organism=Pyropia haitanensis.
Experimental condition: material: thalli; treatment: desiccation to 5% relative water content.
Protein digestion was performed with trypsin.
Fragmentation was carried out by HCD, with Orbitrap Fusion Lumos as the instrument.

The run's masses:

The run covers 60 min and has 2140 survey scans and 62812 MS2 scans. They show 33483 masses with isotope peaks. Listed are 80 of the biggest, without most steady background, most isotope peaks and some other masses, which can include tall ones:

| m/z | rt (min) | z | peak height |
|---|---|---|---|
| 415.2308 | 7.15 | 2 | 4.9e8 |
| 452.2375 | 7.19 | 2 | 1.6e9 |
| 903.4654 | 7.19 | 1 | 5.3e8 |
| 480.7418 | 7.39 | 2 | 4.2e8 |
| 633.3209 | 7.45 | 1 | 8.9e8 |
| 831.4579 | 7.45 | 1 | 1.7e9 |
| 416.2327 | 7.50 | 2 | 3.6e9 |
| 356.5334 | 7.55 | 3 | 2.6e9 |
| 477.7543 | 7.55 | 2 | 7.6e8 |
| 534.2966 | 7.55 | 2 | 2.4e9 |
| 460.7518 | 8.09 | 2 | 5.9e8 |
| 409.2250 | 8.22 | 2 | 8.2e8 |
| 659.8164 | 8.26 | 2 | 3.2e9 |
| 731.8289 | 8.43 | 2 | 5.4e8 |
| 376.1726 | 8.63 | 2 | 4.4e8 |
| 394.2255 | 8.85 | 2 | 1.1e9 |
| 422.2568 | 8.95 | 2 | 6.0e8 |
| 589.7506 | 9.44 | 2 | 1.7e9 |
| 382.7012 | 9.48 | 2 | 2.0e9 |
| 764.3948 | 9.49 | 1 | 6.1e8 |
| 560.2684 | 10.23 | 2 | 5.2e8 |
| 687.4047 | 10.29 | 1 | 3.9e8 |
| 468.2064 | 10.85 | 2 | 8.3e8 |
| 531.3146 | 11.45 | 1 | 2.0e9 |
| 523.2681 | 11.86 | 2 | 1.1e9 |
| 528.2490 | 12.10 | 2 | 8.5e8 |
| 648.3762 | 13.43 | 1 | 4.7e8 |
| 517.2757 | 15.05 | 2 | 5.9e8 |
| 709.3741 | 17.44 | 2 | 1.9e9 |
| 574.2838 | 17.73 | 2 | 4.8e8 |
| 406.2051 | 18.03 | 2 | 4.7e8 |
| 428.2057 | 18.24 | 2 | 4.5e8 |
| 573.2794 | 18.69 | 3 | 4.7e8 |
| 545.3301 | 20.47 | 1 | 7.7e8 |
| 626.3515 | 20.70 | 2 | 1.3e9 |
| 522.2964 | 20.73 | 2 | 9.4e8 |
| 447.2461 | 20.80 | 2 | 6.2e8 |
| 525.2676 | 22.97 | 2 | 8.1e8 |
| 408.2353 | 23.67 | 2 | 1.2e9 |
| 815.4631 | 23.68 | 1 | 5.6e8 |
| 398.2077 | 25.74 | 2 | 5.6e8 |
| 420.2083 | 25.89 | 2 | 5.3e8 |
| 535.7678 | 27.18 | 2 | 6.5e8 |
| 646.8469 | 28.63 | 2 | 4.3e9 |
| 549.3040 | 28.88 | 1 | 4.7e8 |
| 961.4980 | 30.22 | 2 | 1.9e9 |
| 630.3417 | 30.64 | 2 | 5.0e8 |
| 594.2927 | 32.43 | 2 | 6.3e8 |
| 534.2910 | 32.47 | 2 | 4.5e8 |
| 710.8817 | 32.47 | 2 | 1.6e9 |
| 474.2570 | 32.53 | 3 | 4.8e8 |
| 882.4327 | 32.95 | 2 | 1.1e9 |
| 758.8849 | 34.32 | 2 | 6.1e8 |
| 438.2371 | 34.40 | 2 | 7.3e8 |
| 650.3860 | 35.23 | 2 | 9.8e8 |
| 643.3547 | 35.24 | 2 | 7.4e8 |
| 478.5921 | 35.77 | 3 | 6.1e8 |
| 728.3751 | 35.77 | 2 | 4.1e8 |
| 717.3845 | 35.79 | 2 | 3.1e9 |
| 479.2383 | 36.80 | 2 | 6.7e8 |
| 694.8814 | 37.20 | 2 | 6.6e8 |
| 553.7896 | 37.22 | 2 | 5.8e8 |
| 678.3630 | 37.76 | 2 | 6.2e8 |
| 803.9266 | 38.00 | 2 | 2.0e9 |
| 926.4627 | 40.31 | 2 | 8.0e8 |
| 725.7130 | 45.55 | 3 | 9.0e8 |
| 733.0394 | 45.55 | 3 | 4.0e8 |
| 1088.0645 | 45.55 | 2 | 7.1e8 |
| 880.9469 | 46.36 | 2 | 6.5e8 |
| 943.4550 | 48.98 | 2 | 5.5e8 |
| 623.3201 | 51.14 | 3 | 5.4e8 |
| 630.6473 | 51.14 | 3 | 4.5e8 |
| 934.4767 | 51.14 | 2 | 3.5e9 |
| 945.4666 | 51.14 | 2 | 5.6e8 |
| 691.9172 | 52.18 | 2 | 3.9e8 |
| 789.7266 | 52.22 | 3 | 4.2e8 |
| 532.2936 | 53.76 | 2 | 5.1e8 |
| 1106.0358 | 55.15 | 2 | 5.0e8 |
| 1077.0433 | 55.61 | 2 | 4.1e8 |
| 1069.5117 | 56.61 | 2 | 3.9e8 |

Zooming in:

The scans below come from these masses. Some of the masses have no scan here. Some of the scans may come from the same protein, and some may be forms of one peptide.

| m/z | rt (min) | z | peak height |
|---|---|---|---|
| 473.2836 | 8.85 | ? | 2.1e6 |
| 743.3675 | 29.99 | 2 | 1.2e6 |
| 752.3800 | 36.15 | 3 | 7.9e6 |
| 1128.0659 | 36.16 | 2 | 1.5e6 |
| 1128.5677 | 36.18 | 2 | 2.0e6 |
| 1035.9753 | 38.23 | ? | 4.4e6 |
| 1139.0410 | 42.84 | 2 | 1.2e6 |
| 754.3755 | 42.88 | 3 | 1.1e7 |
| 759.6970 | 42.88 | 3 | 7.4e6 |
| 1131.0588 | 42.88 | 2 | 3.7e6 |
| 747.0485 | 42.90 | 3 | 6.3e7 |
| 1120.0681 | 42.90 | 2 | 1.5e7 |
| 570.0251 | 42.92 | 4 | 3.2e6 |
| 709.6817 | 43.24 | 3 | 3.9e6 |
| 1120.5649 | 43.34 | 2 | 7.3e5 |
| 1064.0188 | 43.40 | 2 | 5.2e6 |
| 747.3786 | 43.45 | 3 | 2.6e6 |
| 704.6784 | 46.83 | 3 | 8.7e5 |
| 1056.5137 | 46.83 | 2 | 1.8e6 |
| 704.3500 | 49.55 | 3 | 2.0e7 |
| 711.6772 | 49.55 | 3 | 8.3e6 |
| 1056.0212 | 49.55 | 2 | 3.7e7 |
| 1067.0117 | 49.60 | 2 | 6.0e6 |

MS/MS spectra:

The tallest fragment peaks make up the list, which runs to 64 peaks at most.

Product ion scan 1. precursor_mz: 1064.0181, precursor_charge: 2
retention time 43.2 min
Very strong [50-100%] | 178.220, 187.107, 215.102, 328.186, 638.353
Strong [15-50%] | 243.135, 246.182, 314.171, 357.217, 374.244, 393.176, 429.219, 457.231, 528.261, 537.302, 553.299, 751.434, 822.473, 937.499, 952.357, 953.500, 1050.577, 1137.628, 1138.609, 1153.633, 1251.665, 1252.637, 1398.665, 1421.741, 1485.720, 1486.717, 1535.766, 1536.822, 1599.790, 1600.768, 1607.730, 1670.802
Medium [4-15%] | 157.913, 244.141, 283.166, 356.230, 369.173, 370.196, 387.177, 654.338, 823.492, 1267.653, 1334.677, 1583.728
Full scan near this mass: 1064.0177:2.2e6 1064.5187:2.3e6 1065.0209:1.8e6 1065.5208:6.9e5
What each peak is: a2 (187.107), b2 (215.102), int LE (243.135), int LE isotope (244.141), y2 (246.182), int LEA (314.171), b3 (328.186), y3-H2O (356.230), y3-NH3 (357.217), y3 (374.244), int TYQ (393.176), b4 (457.231), b5 (528.261), y4 (537.302), y5 (638.353), y6 (751.434), y7 (822.473), y8 (937.499), y9 (1050.577), y10 (1137.628), y11 (1251.665), y13 (1485.720), y13 isotope (1486.717), y14-CH4SO (1535.766), y14 (1599.790), y15 (1670.802)
Sequence: DVLEANSM(+15.99)NSIDAITYQVK [0.99]

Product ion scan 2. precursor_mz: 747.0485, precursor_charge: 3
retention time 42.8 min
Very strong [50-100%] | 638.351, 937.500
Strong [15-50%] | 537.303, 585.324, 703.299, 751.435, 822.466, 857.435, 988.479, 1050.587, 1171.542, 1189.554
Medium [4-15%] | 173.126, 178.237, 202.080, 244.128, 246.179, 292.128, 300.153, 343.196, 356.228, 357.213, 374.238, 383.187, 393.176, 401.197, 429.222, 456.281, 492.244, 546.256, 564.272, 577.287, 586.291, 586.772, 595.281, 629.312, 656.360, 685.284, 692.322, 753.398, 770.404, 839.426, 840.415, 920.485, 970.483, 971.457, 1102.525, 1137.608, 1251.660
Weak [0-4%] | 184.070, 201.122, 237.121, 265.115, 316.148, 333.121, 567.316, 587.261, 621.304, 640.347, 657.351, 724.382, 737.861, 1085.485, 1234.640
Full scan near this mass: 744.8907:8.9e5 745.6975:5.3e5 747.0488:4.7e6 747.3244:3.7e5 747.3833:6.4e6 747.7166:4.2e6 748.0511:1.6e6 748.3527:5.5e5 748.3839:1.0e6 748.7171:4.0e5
Compared with scan 1, this peptide measures about 112.10 Da heavier. Shared peaks include that scan's y4, y5, y6, y7, y8, y9, y10 and y11.
What each peak is: int NS-H2O (184.070), int SI (201.122), int NS (202.080), b2 (244.128), y2 (246.179), int YQ (292.128), int IDA (300.153), int SID (316.148), int NSM (333.121), b3 (343.196), y3-H2O (356.228), y3-NH3 (357.213), y3 (374.238), int TYQ (393.176), b8++ (429.222), b4 (456.281), int TYQV (492.244), y4 (537.303), b5-H2O (567.316), b5 (585.324), b11-NH3++ (586.772), b11++ (595.281), y5 (638.351), b6 (656.360), y6 (751.435), b7 (770.404), y7 (822.466), b8-H2O (839.426), b8-NH3 (840.415), b8 (857.435), y8-NH3 (920.485), y8 (937.500), b9-NH3 (971.457), b9 (988.479), y9 (1050.587), b10-NH3 (1085.485), b10 (1102.525), y10 (1137.608), b11-H2O (1171.542), b11 (1189.554), y11-NH3 (1234.640), y11 (1251.660)
Sequence: KDVLEANSMNSIDAITYQVK [0.99]

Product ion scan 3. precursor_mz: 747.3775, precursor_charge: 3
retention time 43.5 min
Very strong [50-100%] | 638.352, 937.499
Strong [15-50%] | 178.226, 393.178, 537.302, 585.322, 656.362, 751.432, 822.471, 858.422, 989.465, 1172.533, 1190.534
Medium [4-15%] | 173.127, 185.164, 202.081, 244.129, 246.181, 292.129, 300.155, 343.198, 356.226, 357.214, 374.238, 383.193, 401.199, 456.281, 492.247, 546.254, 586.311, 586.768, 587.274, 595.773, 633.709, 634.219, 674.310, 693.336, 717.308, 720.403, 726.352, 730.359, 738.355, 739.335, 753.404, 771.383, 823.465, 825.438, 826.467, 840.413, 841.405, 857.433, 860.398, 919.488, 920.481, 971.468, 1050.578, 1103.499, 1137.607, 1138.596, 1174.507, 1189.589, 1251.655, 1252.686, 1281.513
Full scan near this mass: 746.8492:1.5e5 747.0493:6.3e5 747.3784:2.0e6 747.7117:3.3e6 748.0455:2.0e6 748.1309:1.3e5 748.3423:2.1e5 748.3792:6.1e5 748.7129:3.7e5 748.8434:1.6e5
Compared with scan 2, this peptide measures about 0.99 Da heavier. Recurring here: scan 2's y4, y5, y6, y7, y8, y9, y10 and y11. Shifted by that mass: scan 2's b7 to 771.383, b8 to 858.422, b9 to 989.465, b10 to 1103.499, b11 to 1190.534.
What each peak is: int NS (202.081), b2 (244.129), y2 (246.181), int YQ (292.129), int IDA (300.155), b3 (343.198), y3-H2O (356.226), y3-NH3 (357.214), y3 (374.238), int TYQ (393.178), b4 (456.281), int TYQV (492.247), y4 (537.302), b5 (585.322), b11-H2O++ (586.768), b11-H2O++ isotope (587.274), b11++ (595.773), y5 (638.352), b6 (656.362), y13-H2O++ (726.352), y6 (751.432), b7 (771.383), y7 (822.471), b8-H2O (840.413), b8-NH3 (841.405), b8 (858.422), y8-H2O (919.488), y8-NH3 (920.481), y8 (937.499), b9 (989.465), y9 (1050.578), b10 (1103.499), y10 (1137.607), b11-H2O (1172.533), b11 (1190.534), y11 (1251.655)
Sequence: KDVLEAN(+0.98)SMNSIDAITYQVK [0.98]

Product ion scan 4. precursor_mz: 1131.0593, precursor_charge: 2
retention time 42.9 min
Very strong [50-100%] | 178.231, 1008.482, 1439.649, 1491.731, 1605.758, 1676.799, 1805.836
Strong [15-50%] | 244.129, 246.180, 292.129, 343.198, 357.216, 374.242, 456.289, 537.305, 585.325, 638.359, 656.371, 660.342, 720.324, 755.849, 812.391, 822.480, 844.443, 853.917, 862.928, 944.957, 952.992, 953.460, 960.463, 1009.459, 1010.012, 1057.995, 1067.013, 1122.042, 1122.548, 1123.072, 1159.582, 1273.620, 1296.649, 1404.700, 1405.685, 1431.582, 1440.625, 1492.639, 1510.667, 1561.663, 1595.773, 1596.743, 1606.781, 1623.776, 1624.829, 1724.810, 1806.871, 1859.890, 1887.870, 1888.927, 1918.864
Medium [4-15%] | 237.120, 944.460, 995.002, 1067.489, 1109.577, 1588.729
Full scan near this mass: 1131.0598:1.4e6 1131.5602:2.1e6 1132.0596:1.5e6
Compared with scan 2, the neutral mass is about 21.98 Da heavier. The peaks in common include scan 2's b4, b5, b6, y2, y3, y4, y5 and y7. Shifted by that mass: scan 2's y10 to 1159.582, y11 to 1273.620.
What each peak is: b2 (244.129), y2 (246.180), int YQ (292.129), b3 (343.198), y3-NH3 (357.216), y3 (374.242), b4 (456.289), y4 (537.305), b5 (585.325), y5 (638.359), b6 (656.371), b13++ (720.324), b14++ (755.849), b15++ (812.391), y7 (822.480), b16-H2O++ (853.917), b17++ (944.460), b17++ isotope (944.957), b18++ (1008.482), b19++ (1057.995), y19++ (1067.013), precursor-H2O++ (1122.042), precursor-NH3++ (1122.548), y10 (1159.582), y11 (1273.620), y12 (1404.700), b13 (1439.649), y13 (1491.731), b14 (1510.667), y14-NH3 (1588.729), a15 (1595.773), y14 (1605.758), b15 (1623.776), y15 (1676.799), b16 (1724.810), y16 (1805.836), a17 (1859.890), b17 (1887.870)
Sequence: KDVLEANSMNSIDAITYQVK with a sodium ion in place of a proton (+21.982 Da); the site is not settled [0.90]

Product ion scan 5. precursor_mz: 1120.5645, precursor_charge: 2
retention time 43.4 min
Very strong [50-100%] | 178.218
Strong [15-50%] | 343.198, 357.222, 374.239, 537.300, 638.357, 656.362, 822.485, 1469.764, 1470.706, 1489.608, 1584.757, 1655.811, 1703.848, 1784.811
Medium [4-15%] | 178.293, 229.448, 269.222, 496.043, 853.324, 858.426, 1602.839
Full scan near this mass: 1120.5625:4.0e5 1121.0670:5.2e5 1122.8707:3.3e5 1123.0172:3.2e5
What each peak is: b3 (343.198), y3 (374.239), y4 (537.300), y5 (638.357), b6 (656.362), y7 (822.485), y13 (1470.706), y14 (1584.757), y15 (1655.811), b16 (1703.848), y16 (1784.811)
Sequence: KDVLEANSMN(+0.98)SIDAITYQVK [0.45]; or KDVLEAN(+0.98)SMNSIDAITYQVK [0.35]
The site of the modification is ambiguous.

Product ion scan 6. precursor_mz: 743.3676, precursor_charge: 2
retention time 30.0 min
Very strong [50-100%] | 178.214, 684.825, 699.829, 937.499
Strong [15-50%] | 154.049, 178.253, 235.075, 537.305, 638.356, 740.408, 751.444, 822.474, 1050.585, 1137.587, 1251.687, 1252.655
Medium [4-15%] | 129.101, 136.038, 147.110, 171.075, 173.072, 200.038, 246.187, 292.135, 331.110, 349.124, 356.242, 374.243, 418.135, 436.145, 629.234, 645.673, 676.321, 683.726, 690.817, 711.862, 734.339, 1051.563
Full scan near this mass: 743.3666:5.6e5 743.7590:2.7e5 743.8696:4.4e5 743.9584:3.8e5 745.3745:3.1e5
Compared with scan 1, this peptide measures about 641.30 Da lighter. The peaks in common include that scan's y3, y4, y5, y6, y7, y8 and y9.
What each peak is: y1 (147.110), b2-CH4SO (171.075), b2 (235.075), b3-H2O (331.110), b3 (349.124), y3 (374.243), b4-H2O (418.135), b4 (436.145), y4 (537.305), y5 (638.356), y6 (751.444), y7 (822.474), y8 (937.499), y9 (1050.585)
Sequence: SM(+15.99)NSIDAITYQVK [0.99]

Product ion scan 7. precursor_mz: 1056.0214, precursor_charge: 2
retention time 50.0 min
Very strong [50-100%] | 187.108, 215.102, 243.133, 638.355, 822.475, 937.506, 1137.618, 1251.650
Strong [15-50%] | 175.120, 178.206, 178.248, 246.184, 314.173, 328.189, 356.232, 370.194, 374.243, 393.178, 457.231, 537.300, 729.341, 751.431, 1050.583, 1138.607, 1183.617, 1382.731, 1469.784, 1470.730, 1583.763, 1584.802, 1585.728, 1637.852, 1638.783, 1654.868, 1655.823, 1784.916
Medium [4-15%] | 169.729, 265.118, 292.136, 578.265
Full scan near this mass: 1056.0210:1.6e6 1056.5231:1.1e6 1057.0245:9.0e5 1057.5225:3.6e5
Relative to scan 1, the neutral mass is about 15.99 Da lighter. The peaks in common include that scan's y4, y5, y6, y7, y8, y9, y10 and y11. Shifted by that mass: that scan's y14 to 1583.763.
What each peak is: a2 (187.108), b2 (215.102), int LE (243.133), y2 (246.184), int TY (265.118), int LEA (314.173), b3 (328.189), y3-H2O (356.232), y3 (374.243), int TYQ (393.178), b4 (457.231), y4 (537.300), y5 (638.355), b7 (729.341), y6 (751.431), y7 (822.475), y8 (937.506), y9 (1050.583), y10 (1137.618), y11 (1251.650), y14 (1583.763)
Sequence: DVLEANSMNSIDAITYQVK [0.99]

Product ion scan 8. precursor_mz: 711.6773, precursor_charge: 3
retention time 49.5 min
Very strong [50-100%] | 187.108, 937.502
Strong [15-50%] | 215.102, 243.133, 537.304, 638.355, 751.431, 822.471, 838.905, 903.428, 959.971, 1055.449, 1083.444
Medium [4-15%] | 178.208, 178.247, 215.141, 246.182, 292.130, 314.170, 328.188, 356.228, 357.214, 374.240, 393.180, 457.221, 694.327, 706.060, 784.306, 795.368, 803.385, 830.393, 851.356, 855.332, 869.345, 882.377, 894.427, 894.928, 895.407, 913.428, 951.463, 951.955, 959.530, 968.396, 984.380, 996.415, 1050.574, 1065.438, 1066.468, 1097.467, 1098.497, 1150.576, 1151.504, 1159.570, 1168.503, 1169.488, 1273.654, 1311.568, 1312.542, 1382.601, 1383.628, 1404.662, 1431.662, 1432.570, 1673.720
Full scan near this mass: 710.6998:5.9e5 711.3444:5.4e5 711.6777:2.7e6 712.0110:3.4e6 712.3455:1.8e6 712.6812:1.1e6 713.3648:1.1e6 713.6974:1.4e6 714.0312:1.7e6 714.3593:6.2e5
What each peak is: -
Sequence: unknown

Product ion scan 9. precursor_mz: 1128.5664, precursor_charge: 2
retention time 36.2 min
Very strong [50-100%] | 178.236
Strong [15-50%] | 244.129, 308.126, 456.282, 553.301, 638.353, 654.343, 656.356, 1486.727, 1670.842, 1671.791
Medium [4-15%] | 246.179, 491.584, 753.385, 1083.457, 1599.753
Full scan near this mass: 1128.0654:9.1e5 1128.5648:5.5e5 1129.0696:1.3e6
What each peak is: b2 (244.129), y2 (246.179), b4 (456.282), y5 (638.353), b6 (656.356), b7-NH3 (753.385), y14 (1599.753)
Sequence: KDVLEANSM(+15.99)NSIDAITYQVK as its M+1 isotope [0.90]

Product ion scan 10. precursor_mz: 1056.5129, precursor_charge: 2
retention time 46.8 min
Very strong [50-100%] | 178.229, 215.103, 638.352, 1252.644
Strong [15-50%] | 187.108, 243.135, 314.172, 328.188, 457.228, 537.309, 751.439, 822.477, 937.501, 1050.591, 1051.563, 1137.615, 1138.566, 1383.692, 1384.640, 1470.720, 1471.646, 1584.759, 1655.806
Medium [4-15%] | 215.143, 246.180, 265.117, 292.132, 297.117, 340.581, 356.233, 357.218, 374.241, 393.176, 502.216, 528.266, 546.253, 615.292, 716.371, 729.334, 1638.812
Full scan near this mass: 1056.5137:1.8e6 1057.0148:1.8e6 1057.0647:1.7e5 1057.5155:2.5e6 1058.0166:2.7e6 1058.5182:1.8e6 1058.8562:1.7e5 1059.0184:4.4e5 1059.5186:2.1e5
Against scan 7, this peptide measures about 0.98 Da heavier. Recurring here: scan 7's y3, y4, y5, y6, y7, y8, y9 and y10. Moved by the same mass: scan 7's y11 to 1252.644, y14 to 1584.759.
What each peak is: a2 (187.108), b2 (215.103), int LE (243.135), y2 (246.180), int TY (265.117), int YQ (292.132), int LEA (314.172), b3 (328.188), y3-NH3 (357.218), y3 (374.241), int TYQ (393.176), b4 (457.228), b5 (528.266), y4 (537.309), y5 (638.352), b7 (729.334), y6 (751.439), y7 (822.477), y8 (937.501), y9 (1050.591), y10 (1137.615), y11 (1252.644), y12 (1383.692), y13 (1470.720), y14 (1584.759), y15 (1655.806)
Sequence: DVLEANSMN(+0.98)SIDAITYQVK [0.99]

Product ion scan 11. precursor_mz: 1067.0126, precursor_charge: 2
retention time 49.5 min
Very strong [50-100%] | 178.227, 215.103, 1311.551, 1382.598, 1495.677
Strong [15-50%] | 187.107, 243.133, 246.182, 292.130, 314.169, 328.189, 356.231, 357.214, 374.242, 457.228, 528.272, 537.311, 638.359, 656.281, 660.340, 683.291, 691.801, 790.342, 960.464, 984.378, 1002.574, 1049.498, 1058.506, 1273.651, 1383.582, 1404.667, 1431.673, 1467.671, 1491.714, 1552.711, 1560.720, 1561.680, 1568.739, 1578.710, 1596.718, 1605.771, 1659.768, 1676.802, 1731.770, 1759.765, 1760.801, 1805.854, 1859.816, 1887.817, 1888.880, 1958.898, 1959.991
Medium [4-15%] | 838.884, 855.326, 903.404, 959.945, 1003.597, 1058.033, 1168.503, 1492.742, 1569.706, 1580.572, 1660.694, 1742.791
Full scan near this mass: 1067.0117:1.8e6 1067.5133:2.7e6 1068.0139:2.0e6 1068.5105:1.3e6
Relative to scan 7, this peptide measures about 21.98 Da heavier. The peaks in common include that scan's b2, b3, b4, y2, y3, y4 and y5. Moved by the same mass: scan 7's y11 to 1273.651, y14 to 1605.771.
What each peak is: a2 (187.107), b2 (215.103), int LE (243.133), y2 (246.182), int YQ (292.130), b3 (328.189), y3-H2O (356.231), y3-NH3 (357.214), y3 (374.242), b4 (457.228), b5 (528.272), y4 (537.311), y5 (638.359), y15++ (838.884), y16++ (903.404), y17++ (959.945), precursor-NH3++ (1058.506), y11 (1273.651), b12 (1311.551), b13 (1382.598), y12 (1404.667), y13 (1491.714), b14 (1495.677), a15 (1568.739), b15-H2O (1578.710), b15 (1596.718), y14 (1605.771), y15-NH3 (1659.768), y15 (1676.802), b16 (1759.765), y16 (1805.854), b17 (1887.817)
Sequence: DVLEANSMNSIDAITYQVK, carrying a sodium ion in place of a proton (+21.982 Da) at an undetermined site [0.90]

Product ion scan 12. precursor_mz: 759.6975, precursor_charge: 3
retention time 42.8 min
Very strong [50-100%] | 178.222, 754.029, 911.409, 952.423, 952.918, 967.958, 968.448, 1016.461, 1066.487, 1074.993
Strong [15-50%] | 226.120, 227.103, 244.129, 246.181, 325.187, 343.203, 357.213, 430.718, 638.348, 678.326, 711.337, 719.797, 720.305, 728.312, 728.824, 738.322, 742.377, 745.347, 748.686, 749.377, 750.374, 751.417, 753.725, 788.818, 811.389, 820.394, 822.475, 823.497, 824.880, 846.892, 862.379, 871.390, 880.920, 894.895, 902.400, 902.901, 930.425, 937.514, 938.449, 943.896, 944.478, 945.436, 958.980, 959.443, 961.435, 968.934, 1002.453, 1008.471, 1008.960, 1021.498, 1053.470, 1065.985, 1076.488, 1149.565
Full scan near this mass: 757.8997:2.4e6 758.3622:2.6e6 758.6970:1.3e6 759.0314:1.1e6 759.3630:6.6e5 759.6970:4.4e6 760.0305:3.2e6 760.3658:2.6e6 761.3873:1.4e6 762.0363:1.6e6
Compared with scan 2, the neutral mass is about 37.95 Da heavier. Shared peaks include scan 2's b2, b3, y2, y5 and y7.
What each peak is: b2-H2O (226.120), b2-NH3 (227.103), b2 (244.129), y2 (246.181), b3-H2O (325.187), b3 (343.203), y3-NH3 (357.213), y5 (638.348), b13-NH3++ (719.797), b13-NH3++ isotope (720.305), b13++ (728.312), y13-H2O++ (745.347), precursor-NH3+++ (754.029), y7 (822.475), y15++ (846.892), b16-NH3++ (862.379), y16-H2O++ (902.400), y16-NH3++ (902.901), y16++ (911.409), b17-NH3++ (943.896), b17++ (952.423), b17++ isotope (952.918), y17-NH3++ (959.443), y17++ (967.958), y18-H2O++ (1008.471), y18-NH3++ (1008.960), b18++ (1016.461), b19++ (1065.985), y19-NH3++ (1066.487), y19++ (1074.993)
Sequence: KDVLEANSMNSIDAITYQVK, carrying a calcium ion in place of two protons (+37.947 Da) at an undetermined site [0.90]

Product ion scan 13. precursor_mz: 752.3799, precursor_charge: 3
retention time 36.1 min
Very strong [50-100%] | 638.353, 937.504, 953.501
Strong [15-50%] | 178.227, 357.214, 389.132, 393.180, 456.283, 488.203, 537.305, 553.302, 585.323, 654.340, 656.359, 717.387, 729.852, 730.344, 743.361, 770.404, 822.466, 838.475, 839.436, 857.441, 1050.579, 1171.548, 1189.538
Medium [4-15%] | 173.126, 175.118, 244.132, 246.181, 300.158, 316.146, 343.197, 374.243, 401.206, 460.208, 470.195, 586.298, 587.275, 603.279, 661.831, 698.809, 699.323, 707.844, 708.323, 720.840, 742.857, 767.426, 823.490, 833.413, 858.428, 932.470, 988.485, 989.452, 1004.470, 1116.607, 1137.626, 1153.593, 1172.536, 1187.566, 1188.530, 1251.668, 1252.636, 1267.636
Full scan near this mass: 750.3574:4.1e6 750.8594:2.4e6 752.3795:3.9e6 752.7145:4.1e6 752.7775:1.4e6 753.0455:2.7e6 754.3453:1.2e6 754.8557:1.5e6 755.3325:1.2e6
Compared with scan 2, the neutral mass is about 15.99 Da heavier. Recurring here: scan 2's y3, y4, y5, y7, y8, y9, y10 and y11. Moved by the same mass, divided by the ion's charge: that scan's b9 to 1004.470, b11++ to 603.279.
What each peak is: b2 (244.132), y2 (246.181), int IDA (300.158), b3 (343.197), y3-NH3 (357.214), y3 (374.243), int TYQ (393.180), int DAIT (401.206), b4 (456.283), y4 (537.305), b5 (585.323), b11++ (603.279), y5 (638.353), b6 (656.359), b13-H2O++ (708.323), y13++ (743.361), b7 (770.404), y7 (822.466), b8-H2O (839.436), b8 (857.441), y8 (937.504), b9 (1004.470), y9 (1050.579), y10 (1137.626), b11-NH3 (1188.530), y11 (1251.668)
Sequence: KDVLEANSM(+15.99)NSIDAITYQVK [0.99]

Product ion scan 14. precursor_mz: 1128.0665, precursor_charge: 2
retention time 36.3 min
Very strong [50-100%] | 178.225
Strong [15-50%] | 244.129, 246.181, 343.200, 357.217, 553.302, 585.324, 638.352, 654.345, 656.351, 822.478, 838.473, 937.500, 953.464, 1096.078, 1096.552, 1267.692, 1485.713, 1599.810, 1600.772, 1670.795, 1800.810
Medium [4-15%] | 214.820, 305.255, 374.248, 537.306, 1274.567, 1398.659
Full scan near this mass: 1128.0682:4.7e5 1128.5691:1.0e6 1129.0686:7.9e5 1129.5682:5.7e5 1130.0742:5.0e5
Same neutral mass as scan 13, at another charge and at about the same time. The peaks in common include that scan's b3, b5, b6, y2, y4, y5, y7 and y8.
What each peak is: b2 (244.129), y2 (246.181), b3 (343.200), y3-NH3 (357.217), y4 (537.306), b5 (585.324), y5 (638.352), b6 (656.351), y7 (822.478), y8 (937.500), y13 (1485.713), b15-NH3 (1600.772), y15 (1670.795)
Sequence: KDVLEANSM(+15.99)NSIDAITYQVK [0.99]

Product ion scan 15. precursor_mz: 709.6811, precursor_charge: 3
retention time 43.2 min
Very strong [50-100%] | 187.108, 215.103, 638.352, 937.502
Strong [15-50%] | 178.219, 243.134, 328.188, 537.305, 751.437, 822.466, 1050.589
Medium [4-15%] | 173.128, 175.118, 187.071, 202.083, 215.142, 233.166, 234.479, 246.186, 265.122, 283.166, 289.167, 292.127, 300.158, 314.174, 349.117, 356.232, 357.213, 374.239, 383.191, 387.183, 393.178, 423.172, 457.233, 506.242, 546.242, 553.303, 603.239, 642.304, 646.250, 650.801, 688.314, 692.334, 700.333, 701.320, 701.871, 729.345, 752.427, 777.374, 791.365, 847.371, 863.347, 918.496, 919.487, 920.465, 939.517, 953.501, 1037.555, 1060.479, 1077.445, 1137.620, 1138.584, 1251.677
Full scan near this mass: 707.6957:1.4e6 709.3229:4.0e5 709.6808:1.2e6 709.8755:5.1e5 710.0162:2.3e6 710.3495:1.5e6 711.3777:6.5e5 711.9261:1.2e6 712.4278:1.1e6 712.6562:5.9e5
The same neutral mass as scan 1, in a different charge state and at about the same time. Shared peaks include that scan's y4, y5, y6, y7, y8, y9, y10 and y11.
What each peak is: int DA (187.071), a2 (187.108), int NS (202.083), b2 (215.103), int IT (215.142), int LE (243.134), y2 (246.186), int IDA (300.158), int LEA (314.174), b3 (328.188), int NSM(+15.99) (349.117), y3-H2O (356.232), y3-NH3 (357.213), y3 (374.239), int TYQ (393.178), b4 (457.233), y4 (537.305), y5 (638.352), b6 (642.304), b7 (729.345), y6 (751.437), y7 (822.466), y8-H2O (919.487), y8-NH3 (920.465), y8 (937.502), y9 (1050.589), b10 (1077.445), y10 (1137.620), y11 (1251.677)
Sequence: DVLEANSM(+15.99)NSIDAITYQVK [0.99]

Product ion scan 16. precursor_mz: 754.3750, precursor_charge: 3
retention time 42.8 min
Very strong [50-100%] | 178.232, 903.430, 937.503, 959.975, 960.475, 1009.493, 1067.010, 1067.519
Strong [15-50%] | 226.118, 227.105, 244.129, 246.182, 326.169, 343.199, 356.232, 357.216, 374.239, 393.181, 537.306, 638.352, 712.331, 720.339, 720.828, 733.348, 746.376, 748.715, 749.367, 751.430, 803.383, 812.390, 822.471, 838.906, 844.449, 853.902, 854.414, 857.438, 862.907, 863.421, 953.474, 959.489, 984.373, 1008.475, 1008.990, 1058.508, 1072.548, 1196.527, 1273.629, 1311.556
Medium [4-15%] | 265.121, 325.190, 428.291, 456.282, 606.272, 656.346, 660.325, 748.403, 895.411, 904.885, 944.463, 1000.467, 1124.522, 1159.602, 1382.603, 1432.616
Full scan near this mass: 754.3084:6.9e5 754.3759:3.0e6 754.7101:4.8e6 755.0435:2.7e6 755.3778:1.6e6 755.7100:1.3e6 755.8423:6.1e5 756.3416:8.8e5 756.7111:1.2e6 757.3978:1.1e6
The same neutral mass as scan 4, at another charge and at about the same time. The peaks in common include scan 4's y2, y3, y4, y5, y7, y10, y11 and y19++.
What each peak is: b2-H2O (226.118), b2-NH3 (227.105), b2 (244.129), y2 (246.182), int TY (265.121), b3-H2O (325.190), b3-NH3 (326.169), b3 (343.199), y3-H2O (356.232), y3-NH3 (357.216), y3 (374.239), int TYQ (393.181), b4 (456.282), y4 (537.306), y5 (638.352), b13++ (720.339), y6 (751.430), y14++ (803.383), b15++ (812.390), y7 (822.471), y15++ (838.906), b16-H2O++ (853.902), b16-NH3++ (854.414), b8 (857.438), b16++ (862.907), y16++ (903.430), y8 (959.489), y17++ (959.975), y17++ isotope (960.475), b18++ (1008.475), y18++ (1009.493), y19-NH3++ (1058.508), y19++ (1067.010), y19++ isotope (1067.519), y9 (1072.548), y10 (1159.602), y11 (1273.629)
Sequence: KDVLEANSMNSIDAITYQVK + a sodium ion in place of a proton (+21.982 Da) (site open) [0.90]

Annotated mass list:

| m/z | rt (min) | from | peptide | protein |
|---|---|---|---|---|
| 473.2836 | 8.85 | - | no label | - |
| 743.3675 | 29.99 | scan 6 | SM(+15.99)NSIDAITYQVK | petJ |
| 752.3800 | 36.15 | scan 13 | KDVLEANSM(+15.99)NSIDAITYQVK | petJ |
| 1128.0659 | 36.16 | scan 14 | KDVLEANSM(+15.99)NSIDAITYQVK | petJ |
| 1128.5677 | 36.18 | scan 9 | KDVLEANSM(+15.99)NSIDAITYQVK as its M+1 isotope | petJ |
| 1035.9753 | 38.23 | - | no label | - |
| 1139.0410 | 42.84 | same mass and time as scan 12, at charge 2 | KDVLEANSMNSIDAITYQVK with a calcium ion in place of two protons (+37.947 Da); the site is not settled | petJ |
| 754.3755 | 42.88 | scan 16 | KDVLEANSMNSIDAITYQVK with a sodium ion in place of a proton (+21.982 Da); the site is not settled | petJ |
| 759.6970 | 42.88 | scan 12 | KDVLEANSMNSIDAITYQVK + a calcium ion in place of two protons (+37.947 Da) (site open) | petJ |
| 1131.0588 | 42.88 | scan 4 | KDVLEANSMNSIDAITYQVK + a sodium ion in place of a proton (+21.982 Da) (site open) | petJ |
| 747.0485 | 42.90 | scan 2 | KDVLEANSMNSIDAITYQVK | petJ |
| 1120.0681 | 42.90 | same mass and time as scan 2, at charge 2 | KDVLEANSMNSIDAITYQVK | petJ |
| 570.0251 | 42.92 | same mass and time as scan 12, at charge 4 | KDVLEANSMNSIDAITYQVK with a calcium ion in place of two protons (+37.947 Da); the site is not settled | petJ |
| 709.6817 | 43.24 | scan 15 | DVLEANSM(+15.99)NSIDAITYQVK | petJ |
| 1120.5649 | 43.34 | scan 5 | KDVLEANSMN(+0.98)SIDAITYQVK (only a guess) | petJ, if the peptide is right |
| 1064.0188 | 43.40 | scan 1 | DVLEANSM(+15.99)NSIDAITYQVK | petJ |
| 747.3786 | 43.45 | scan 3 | KDVLEAN(+0.98)SMNSIDAITYQVK | petJ |
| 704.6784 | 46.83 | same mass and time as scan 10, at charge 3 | DVLEANSMN(+0.98)SIDAITYQVK | petJ |
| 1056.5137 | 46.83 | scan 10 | DVLEANSMN(+0.98)SIDAITYQVK | petJ |
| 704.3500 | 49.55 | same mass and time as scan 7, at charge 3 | DVLEANSMNSIDAITYQVK | petJ |
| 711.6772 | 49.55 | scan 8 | no label | - |
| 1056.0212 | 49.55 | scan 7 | DVLEANSMNSIDAITYQVK | petJ |
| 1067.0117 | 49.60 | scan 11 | DVLEANSMNSIDAITYQVK + a sodium ion in place of a proton (+21.982 Da) (site open) | petJ |

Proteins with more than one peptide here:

- Scans 1, 2, 3, 4, 6, 7, 9, 10, 11, 12, 13, 14, 15 and 16: 3 peptides of Cytochrome c6 (petJ, M9PRP8, Pyropia haitanensis). These scans cover residues 58-77 of its 110 residues. Scan 5 may belong here too.